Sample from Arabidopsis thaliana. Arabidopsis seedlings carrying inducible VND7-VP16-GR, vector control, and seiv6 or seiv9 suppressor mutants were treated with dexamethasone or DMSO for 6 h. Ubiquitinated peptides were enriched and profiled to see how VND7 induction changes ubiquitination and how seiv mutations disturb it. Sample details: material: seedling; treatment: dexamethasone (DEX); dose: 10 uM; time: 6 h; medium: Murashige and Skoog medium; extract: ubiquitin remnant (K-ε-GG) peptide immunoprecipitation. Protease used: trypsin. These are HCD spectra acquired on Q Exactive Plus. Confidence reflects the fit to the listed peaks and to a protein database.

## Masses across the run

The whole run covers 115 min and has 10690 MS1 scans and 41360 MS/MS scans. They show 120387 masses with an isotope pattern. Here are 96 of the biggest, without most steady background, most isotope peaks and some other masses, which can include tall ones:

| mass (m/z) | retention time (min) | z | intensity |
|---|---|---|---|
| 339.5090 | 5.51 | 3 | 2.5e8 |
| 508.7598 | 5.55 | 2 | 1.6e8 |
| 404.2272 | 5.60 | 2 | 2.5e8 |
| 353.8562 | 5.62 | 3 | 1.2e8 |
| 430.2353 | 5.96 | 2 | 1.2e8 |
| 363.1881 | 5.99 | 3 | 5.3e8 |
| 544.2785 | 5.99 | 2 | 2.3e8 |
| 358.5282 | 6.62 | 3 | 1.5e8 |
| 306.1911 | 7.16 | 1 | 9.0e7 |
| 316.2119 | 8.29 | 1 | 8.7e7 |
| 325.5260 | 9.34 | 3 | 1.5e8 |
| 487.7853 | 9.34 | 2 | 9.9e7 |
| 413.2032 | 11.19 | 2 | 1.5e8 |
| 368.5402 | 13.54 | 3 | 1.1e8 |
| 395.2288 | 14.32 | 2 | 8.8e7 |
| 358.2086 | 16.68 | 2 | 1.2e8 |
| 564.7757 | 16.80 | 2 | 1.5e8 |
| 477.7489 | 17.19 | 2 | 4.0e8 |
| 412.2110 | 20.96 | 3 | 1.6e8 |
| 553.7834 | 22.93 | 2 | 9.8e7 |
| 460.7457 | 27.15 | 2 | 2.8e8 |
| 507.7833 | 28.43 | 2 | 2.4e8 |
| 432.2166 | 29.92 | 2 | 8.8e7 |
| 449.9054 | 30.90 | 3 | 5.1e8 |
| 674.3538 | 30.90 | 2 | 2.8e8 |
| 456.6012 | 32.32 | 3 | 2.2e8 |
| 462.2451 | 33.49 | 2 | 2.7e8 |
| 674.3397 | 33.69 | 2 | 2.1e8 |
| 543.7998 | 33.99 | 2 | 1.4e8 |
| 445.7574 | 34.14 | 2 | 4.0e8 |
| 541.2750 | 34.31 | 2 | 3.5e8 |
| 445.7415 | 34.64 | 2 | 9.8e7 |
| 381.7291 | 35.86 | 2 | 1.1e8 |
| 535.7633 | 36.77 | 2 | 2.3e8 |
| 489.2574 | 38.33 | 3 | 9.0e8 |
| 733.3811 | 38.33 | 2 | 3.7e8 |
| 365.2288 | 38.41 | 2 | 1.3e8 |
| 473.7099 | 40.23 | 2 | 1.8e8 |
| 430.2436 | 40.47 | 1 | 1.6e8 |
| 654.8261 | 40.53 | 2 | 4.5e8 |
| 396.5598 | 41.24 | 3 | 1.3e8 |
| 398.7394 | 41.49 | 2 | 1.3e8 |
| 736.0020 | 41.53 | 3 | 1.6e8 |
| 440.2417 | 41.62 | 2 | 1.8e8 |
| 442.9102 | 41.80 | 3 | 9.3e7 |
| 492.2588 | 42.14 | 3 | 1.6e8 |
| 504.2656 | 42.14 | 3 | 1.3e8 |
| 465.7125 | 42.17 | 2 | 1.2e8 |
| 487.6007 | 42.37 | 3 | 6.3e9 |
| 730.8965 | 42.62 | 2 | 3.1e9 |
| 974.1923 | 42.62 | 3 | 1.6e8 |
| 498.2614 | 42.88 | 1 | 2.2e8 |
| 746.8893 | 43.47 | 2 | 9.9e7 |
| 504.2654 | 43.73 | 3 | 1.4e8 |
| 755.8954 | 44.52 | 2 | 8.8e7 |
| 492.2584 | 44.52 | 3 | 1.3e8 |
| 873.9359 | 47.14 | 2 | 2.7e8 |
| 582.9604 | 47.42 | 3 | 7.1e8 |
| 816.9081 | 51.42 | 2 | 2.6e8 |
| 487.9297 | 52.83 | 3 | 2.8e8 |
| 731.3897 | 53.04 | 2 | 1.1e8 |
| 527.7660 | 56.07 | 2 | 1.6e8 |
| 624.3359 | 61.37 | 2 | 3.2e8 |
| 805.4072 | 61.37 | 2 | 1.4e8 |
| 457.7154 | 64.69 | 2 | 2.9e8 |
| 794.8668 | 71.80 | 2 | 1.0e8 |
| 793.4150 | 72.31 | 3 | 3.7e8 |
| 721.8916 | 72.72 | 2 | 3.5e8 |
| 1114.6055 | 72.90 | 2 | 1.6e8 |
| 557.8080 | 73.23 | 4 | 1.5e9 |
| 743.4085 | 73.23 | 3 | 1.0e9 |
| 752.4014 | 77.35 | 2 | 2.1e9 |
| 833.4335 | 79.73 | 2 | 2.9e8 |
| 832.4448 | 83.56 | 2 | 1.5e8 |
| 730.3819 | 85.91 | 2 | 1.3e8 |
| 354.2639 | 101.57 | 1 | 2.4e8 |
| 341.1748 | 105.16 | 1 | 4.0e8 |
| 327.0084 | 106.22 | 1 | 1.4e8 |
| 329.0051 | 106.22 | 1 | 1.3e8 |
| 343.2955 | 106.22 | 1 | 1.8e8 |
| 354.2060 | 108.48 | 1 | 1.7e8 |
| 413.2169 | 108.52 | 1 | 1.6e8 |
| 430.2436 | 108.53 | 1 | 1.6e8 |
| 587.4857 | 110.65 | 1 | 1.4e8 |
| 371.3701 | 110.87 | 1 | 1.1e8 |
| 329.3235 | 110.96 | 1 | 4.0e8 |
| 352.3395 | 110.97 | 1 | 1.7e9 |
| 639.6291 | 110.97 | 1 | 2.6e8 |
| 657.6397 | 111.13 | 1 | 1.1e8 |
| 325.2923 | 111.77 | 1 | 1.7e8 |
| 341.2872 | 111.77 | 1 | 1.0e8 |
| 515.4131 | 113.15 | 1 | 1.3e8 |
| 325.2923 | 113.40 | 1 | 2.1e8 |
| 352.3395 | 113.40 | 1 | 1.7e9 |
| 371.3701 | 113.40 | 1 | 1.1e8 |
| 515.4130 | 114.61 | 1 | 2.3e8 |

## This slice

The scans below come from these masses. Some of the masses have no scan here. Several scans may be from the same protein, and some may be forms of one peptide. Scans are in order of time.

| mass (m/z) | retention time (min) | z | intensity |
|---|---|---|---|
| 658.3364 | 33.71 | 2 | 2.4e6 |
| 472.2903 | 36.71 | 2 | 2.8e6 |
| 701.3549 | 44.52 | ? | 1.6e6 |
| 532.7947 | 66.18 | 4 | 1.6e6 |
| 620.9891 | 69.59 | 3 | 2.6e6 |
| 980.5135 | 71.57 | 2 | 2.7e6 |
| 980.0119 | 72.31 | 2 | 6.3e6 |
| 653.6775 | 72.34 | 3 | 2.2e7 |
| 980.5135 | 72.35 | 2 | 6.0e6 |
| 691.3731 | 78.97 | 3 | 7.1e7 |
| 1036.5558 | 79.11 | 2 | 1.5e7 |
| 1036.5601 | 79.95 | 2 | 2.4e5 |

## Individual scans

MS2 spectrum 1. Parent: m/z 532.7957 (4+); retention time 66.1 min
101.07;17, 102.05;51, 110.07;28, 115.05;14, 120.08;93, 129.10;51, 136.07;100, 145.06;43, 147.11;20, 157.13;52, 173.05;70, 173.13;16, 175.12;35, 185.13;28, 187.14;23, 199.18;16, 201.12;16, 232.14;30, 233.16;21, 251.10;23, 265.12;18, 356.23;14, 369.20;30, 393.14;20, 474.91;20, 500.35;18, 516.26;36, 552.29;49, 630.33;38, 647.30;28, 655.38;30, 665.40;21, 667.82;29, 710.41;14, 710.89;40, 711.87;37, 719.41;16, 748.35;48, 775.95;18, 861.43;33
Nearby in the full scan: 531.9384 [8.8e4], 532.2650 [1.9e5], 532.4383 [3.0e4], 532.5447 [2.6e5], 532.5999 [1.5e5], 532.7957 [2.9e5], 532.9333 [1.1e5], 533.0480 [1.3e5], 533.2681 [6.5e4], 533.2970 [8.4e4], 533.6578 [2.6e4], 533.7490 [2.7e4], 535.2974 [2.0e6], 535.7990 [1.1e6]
Annotation:
  101.07 imm. Q
  102.05 imm. E
  110.07 imm. H
  136.07 imm. Y
  157.13 a2
  175.12 y1
  185.13 b2
  500.35 y4
  655.38 y10²⁺
  710.89 y11-NH3²⁺
  719.41 y11²⁺
  775.95 y12²⁺
Assignment: LADYDIQK(gg)ESTLHLVLR, likely, 70%

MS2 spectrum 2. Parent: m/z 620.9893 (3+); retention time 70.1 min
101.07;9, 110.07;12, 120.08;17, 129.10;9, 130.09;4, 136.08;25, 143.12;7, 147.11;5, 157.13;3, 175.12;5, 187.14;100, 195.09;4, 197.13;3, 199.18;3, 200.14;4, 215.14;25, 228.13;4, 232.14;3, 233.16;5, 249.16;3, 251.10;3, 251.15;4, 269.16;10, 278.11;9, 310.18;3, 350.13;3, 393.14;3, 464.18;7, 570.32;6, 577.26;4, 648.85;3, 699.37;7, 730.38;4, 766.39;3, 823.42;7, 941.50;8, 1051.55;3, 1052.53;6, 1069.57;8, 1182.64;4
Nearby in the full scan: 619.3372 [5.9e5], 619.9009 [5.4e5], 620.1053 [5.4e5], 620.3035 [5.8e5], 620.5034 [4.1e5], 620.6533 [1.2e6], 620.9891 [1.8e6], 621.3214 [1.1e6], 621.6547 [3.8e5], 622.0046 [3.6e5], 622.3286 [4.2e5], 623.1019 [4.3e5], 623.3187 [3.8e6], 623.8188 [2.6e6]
Annotation:
  101.07 imm. Q
  110.07 imm. H
  136.08 imm. Y
  187.14 a2
  197.13 b2-H2O
  215.14 b2
  251.15 y2-H2O
  269.16 y2
  350.13 internal ADY
  570.32 y5
  699.37 y6
  941.50 y7
  1051.55 y8-H2O
  1052.53 y8-NH3
  1069.57 y8
  1182.64 y9
Assignment: TLADYDIQK(gg)ESTLHL, probable, 90%

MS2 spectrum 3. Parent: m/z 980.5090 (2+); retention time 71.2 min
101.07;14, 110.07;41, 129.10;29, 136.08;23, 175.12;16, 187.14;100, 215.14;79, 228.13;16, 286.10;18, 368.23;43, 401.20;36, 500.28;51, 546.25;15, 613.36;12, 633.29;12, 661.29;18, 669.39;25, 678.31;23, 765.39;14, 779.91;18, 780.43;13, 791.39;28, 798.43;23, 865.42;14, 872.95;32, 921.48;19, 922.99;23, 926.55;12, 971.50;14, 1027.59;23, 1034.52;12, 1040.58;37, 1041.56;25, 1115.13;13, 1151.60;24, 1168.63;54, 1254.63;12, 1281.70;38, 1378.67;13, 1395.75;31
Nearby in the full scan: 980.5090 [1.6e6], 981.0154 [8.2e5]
Compared with scan 2, the neutral mass is about 99.06 Da heavier. The peaks in common include that scan's b2. Shifted by that mass: scan 2's y2 to 368.23 (y3 here), y5 to 669.39 (y6 here), y6 to 798.43 (y7 here), y7 to 1040.58 (y8 here), y8 to 1168.63 (y9 here).
Annotation:
  101.07 imm. Q
  110.07 imm. H
  136.08 imm. Y
  187.14 a2
  215.14 b2
  368.23 y3
  401.20 b4
  546.25 b5-H2O
  661.29 b6-H2O
  669.39 y6
  780.43 y7-H2O
  798.43 y7
  865.42 b14²⁺
  921.48 y15-NH3²⁺
  971.50 precursor-H2O²⁺
  1040.58 y8
  1151.60 y9-NH3
  1168.63 y9
  1281.70 y10
Assignment: TLADYDIQK(gg)ESTLHLV, confident, 99%

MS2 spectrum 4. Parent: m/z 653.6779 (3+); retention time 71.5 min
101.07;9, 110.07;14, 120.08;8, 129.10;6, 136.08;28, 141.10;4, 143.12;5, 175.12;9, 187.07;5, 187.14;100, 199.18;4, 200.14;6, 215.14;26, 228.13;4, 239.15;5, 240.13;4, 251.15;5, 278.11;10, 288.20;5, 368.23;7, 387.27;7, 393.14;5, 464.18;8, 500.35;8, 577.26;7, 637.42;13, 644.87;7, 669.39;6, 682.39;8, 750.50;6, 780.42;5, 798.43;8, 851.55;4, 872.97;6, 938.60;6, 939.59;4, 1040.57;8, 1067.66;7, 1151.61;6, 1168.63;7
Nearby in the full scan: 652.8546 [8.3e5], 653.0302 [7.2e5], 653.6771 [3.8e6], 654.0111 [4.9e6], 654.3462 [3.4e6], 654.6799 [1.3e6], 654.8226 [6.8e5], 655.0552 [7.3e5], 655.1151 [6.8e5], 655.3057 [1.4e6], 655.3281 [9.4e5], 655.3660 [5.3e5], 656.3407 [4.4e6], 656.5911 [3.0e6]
Annotation:
  101.07 imm. Q
  110.07 imm. H
  136.08 imm. Y
  187.07 internal AD
  187.14 a2
  200.14 internal NI-CO
  215.14 b2
  228.13 internal NI
  251.15 internal LH
  278.11 internal YN
  368.23 y3
  393.14 internal DYN
  464.18 internal ADYN
  669.39 y6
  780.42 y7-H2O
  798.43 y7
  1040.57 y8
  1151.61 y9-NH3
  1168.63 y9
Assignment: TLADYNIQK(gg)ESTLHLV, probable, 90%

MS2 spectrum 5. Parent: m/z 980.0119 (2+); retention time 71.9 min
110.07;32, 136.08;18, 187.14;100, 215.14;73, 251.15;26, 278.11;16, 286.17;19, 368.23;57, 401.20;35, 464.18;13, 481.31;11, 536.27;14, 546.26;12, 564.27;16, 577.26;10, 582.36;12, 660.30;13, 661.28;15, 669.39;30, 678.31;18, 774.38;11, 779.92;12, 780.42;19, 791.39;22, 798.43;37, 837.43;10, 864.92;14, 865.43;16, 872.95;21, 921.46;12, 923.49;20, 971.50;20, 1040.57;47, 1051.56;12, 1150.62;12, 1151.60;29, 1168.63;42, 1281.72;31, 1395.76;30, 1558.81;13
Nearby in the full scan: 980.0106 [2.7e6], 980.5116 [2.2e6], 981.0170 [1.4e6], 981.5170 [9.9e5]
Same neutral mass as scan 4, at another charge and at about the same time. The peaks in common include scan 4's b2, y3, y6, y7, y8 and y9.
Annotation:
  110.07 imm. H
  136.08 imm. Y
  187.14 a2
  215.14 b2
  251.15 internal LH
  278.11 internal YN
  286.17 b3
  368.23 y3
  401.20 b4
  464.18 internal ADYN
  481.31 y4
  536.27 a5
  546.26 b5-H2O
  564.27 b5
  582.36 y5
  660.30 b6-H2O
  661.28 b6-NH3
  669.39 y6
  678.31 b6
  774.38 b7-NH3
  779.92 y12²⁺
  780.42 y7-H2O
  791.39 b7
  798.43 y7
  837.43 y13²⁺
  864.92 b14²⁺
  865.43 b14²⁺ isotope
  872.95 y14²⁺
  921.46 b15²⁺
  971.50 precursor-NH3²⁺
  1040.57 y8
  1150.62 y9-H2O
  1151.60 y9-NH3
  1168.63 y9
  1281.72 y10
  1395.76 y11
  1558.81 y12
Assignment: TLADYNIQK(gg)ESTLHLV, confident, 99%

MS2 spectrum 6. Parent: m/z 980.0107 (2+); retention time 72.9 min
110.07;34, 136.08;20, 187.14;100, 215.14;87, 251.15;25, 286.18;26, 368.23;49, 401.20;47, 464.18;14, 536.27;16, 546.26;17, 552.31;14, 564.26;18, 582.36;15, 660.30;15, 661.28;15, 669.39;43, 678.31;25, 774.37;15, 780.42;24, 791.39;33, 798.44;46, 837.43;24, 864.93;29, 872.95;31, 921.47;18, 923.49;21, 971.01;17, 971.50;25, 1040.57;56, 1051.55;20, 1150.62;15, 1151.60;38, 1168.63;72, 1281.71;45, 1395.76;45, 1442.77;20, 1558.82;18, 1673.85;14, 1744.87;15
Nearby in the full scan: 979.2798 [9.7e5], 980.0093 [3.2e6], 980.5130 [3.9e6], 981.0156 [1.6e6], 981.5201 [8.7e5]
The same precursor as scan 5. Shared peaks include that scan's y7, y8, y9, y10, y11, y12, y13²⁺ and y14²⁺.
Annotation:
  110.07 imm. H
  136.08 imm. Y
  187.14 a2
  215.14 b2
  251.15 internal LH
  286.18 b3
  368.23 y3
  401.20 b4
  464.18 internal ADYN
  536.27 a5
  546.26 b5-H2O
  564.26 b5
  582.36 y5
  660.30 b6-H2O
  661.28 b6-NH3
  669.39 y6
  678.31 b6
  774.37 b7-NH3
  780.42 y7-H2O
  791.39 b7
  798.44 y7
  837.43 y13²⁺
  864.93 b14²⁺
  872.95 y14²⁺
  921.47 b15²⁺
  971.01 precursor-H2O²⁺
  971.50 precursor-NH3²⁺
  1040.57 y8
  1150.62 y9-H2O
  1151.60 y9-NH3
  1168.63 y9
  1281.71 y10
  1395.76 y11
  1558.82 y12
  1673.85 y13
  1744.87 y14
Assignment: TLADYNIQK(gg)ESTLHLV, confident, 99%

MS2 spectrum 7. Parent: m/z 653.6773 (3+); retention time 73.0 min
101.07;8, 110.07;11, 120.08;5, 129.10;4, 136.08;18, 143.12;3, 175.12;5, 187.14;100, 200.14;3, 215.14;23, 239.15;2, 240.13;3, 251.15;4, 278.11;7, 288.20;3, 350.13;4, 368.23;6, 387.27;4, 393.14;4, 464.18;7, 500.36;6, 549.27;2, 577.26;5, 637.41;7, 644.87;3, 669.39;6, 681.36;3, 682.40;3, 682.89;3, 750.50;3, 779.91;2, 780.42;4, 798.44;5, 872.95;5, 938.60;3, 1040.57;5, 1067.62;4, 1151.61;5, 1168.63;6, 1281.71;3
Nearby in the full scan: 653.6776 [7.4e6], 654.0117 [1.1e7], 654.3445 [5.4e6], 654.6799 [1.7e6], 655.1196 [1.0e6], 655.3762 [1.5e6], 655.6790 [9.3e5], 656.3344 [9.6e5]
The same neutral mass as scan 5, in a different charge state. Shared peaks include that scan's y3, y6, y7, y8, y9, y10, y12²⁺ and y14²⁺.
Annotation:
  101.07 imm. Q
  110.07 imm. H
  136.08 imm. Y
  187.14 a2
  215.14 b2
  251.15 internal LH
  278.11 internal YN
  350.13 internal ADY
  368.23 y3
  393.14 internal DYN
  464.18 internal ADYN
  669.39 y6
  779.91 y12²⁺
  780.42 y12²⁺ isotope
  798.44 y7
  872.95 y14²⁺
  1040.57 y8
  1151.61 y9-NH3
  1168.63 y9
  1281.71 y10
Assignment: TLADYNIQK(gg)ESTLHLV, confident, 99%

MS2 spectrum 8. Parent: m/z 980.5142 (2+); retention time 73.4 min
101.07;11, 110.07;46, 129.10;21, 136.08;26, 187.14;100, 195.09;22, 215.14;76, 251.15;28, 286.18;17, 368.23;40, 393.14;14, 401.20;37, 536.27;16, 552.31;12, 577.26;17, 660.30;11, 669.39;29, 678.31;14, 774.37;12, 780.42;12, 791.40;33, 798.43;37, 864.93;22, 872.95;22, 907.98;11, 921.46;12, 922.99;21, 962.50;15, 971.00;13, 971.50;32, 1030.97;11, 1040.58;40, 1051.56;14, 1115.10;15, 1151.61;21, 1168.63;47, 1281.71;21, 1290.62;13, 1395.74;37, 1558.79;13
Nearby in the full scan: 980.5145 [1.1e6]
Same precursor as scan 3, but 2 min later. The peaks in common include scan 3's b2, b4, y3, y6, y7, y8, y9 and y10.
Annotation:
  101.07 imm. Q
  110.07 imm. H
  136.08 imm. Y
  187.14 a2
  215.14 b2
  251.15 internal LH
  286.18 b3
  368.23 y3
  401.20 b4
  669.39 y6
  774.37 b7-H2O
  798.43 y7
  864.93 y14-NH3²⁺
  921.46 y15-NH3²⁺
  971.50 precursor-H2O²⁺
  1040.58 y8
  1151.61 y9-NH3
  1168.63 y9
  1281.71 y10
Assignment: TLADYDIQK(gg)ESTLHLV, probable, 90%

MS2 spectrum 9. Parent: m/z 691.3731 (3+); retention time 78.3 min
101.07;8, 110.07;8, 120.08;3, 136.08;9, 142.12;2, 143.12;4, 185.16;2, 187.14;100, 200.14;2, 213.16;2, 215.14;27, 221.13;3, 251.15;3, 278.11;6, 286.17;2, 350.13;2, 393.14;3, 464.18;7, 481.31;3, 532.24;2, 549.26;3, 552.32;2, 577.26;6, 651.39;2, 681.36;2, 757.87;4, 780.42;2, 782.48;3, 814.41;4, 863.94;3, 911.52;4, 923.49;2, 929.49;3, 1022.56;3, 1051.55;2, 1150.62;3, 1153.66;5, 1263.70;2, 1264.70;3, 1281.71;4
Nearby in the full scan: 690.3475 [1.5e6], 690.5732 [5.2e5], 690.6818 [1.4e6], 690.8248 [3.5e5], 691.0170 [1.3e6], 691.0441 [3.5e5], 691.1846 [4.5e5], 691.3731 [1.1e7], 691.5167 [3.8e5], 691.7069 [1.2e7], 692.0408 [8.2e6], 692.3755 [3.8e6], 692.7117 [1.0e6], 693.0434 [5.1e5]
Annotation:
  101.07 imm. Q
  110.07 imm. H
  136.08 imm. Y
  187.14 a2
  213.16 y2-H2O
  215.14 b2
  251.15 internal LH
  278.11 internal YN
  286.17 b3
  350.13 internal ADY
  393.14 internal DYN
  464.18 internal ADYN
  481.31 y4
  782.48 y7
  911.52 y8
  929.49 y15²⁺
  1153.66 y9
  1263.70 y10-H2O
  1264.70 y10-H2O isotope
  1281.71 y10
Assignment: TLADYNIQK(gg)ESTLHLVL, possible, 45%; else TLADYNIQK(gg)ESTLHLVI, possible, 45%

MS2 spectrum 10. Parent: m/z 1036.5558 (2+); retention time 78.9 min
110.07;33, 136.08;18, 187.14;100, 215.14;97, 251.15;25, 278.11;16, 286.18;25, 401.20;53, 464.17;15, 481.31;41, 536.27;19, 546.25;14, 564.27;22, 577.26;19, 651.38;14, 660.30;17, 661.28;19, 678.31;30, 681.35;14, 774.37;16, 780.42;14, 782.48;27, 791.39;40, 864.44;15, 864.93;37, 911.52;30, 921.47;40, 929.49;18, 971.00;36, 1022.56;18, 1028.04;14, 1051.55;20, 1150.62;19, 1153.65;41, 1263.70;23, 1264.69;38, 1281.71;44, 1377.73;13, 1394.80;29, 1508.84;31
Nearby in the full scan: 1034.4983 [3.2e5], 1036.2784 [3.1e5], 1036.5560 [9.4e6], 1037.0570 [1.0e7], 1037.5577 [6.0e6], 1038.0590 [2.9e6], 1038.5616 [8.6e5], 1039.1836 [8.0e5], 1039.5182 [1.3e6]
Annotation:
  110.07 imm. H
  136.08 imm. Y
  187.14 a2
  215.14 b2
  251.15 internal LH
  278.11 internal YN
  286.18 b3
  401.20 b4
  464.17 internal ADYN
  481.31 y4
  536.27 a5
  546.25 b5-H2O
  564.27 b5
  660.30 b6-H2O
  661.28 b6-NH3
  678.31 b6
  774.37 b7-NH3
  782.48 y7
  791.39 b7
  864.93 b14²⁺
  911.52 y8
  921.47 b15²⁺
  929.49 y15²⁺
  971.00 b16²⁺
  1028.04 precursor-NH3²⁺
  1153.65 y9
  1263.70 y10-H2O
  1264.69 y10-NH3
  1281.71 y10
  1394.80 y11
  1508.84 y12
Assignment: TLADYNIQK(gg)ESTLHLVL, possible, 50%; else TLADYNIQK(gg)ESTLHLVI, possible, 50%

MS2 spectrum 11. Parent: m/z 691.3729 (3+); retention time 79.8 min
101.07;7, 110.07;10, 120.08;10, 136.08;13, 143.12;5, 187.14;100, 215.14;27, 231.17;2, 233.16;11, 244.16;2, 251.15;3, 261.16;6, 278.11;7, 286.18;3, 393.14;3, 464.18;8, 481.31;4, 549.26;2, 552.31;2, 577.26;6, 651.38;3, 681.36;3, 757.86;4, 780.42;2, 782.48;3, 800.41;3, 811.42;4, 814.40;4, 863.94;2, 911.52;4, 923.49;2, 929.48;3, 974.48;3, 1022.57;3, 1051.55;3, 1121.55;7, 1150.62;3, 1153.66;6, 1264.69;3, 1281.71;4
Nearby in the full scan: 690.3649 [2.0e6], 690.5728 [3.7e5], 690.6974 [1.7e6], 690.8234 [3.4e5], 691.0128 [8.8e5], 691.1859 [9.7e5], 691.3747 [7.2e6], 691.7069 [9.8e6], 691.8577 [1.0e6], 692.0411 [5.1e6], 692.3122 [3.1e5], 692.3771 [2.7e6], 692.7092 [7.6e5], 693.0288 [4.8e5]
Annotation:
  101.07 imm. Q
  110.07 imm. H
  136.08 imm. Y
  187.14 a2
  215.14 b2
  231.17 y2
  251.15 internal LH
  278.11 internal YN
  286.18 b3
  393.14 internal DYN
  464.18 internal ADYN
  481.31 y4
  782.48 y7
  911.52 y8
  929.48 y15²⁺
  1153.66 y9
  1264.69 y10-NH3
  1281.71 y10
Assignment: TLADYNIQK(gg)ESTLHLVL, possible, 50%; else TLADYNIQK(gg)ESTLHLVI, possible, 50%

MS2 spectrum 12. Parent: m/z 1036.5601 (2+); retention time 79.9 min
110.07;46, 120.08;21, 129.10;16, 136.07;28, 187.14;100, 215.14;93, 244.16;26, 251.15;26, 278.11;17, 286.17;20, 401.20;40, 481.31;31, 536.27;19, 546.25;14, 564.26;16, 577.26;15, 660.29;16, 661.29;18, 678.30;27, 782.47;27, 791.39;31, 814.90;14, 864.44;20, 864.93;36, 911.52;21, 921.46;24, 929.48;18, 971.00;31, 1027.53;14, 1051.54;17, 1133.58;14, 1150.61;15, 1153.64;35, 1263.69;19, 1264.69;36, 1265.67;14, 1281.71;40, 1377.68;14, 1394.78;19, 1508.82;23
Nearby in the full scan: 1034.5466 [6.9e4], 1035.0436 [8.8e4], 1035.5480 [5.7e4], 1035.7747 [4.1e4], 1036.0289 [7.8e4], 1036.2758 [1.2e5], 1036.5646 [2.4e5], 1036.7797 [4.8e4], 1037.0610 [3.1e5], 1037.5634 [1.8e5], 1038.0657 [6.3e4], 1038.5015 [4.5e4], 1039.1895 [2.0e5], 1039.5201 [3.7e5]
Annotation:
  110.07 imm. H
  136.07 imm. Y
  187.14 a2
  215.14 b2
  251.15 internal LH
  278.11 internal YN
  286.17 b3
  401.20 b4
  481.31 y4
  536.27 a5
  546.25 b5-H2O
  564.26 b5
  660.29 b6-H2O
  661.29 b6-NH3
  678.30 b6
  782.47 y7
  791.39 b7
  864.93 b14²⁺
  911.52 y8
  921.46 b15²⁺
  929.48 y15²⁺
  971.00 b16²⁺
  1027.53 precursor-H2O²⁺
  1153.64 y9
  1263.69 y10-H2O
  1264.69 y10-NH3
  1281.71 y10
  1394.78 y11
  1508.82 y12
Assignment: TLADYNIQK(gg)ESTLHLVL, possible, 50%; else TLADYNIQK(gg)ESTLHLVI, possible, 50%

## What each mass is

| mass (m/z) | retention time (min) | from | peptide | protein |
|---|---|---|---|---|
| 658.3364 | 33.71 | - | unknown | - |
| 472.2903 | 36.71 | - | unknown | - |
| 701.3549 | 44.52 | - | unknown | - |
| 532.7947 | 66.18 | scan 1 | LADYDIQK(gg)ESTLHLVLR (uncertain) | RUB2 (or a close relative), if the peptide is right |
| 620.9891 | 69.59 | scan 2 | TLADYDIQK(gg)ESTLHL | RUB2 (or a close relative) |
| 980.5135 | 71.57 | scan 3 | TLADYDIQK(gg)ESTLHLV | RUB2 (or a close relative) |
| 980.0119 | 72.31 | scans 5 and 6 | TLADYNIQK(gg)ESTLHLV | RUB2 (or a close relative) |
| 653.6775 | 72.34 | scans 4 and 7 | TLADYNIQK(gg)ESTLHLV | RUB2 (or a close relative) |
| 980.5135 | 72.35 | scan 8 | TLADYDIQK(gg)ESTLHLV | RUB2 (or a close relative) |
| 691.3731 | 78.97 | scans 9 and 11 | TLADYNIQK(gg)ESTLHLVL (I or L uncertain) | RUB2 (or a close relative) |
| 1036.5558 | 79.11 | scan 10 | TLADYNIQK(gg)ESTLHLVL (I or L uncertain) | RUB2 (or a close relative) |
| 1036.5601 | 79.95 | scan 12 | TLADYNIQK(gg)ESTLHLVL (I or L uncertain) | RUB2 (or a close relative) |

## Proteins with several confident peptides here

- Scans 2, 3, 4, 5, 6, 7, 8, 9, 10, 11 and 12: 4 peptides of Ubiquitin-NEDD8-like protein RUB2 (RUB2, Q8RUC6). These scans cover residues 55-71 of its 154 residues. Each could also come from a close relative. Scan 1 may belong here too.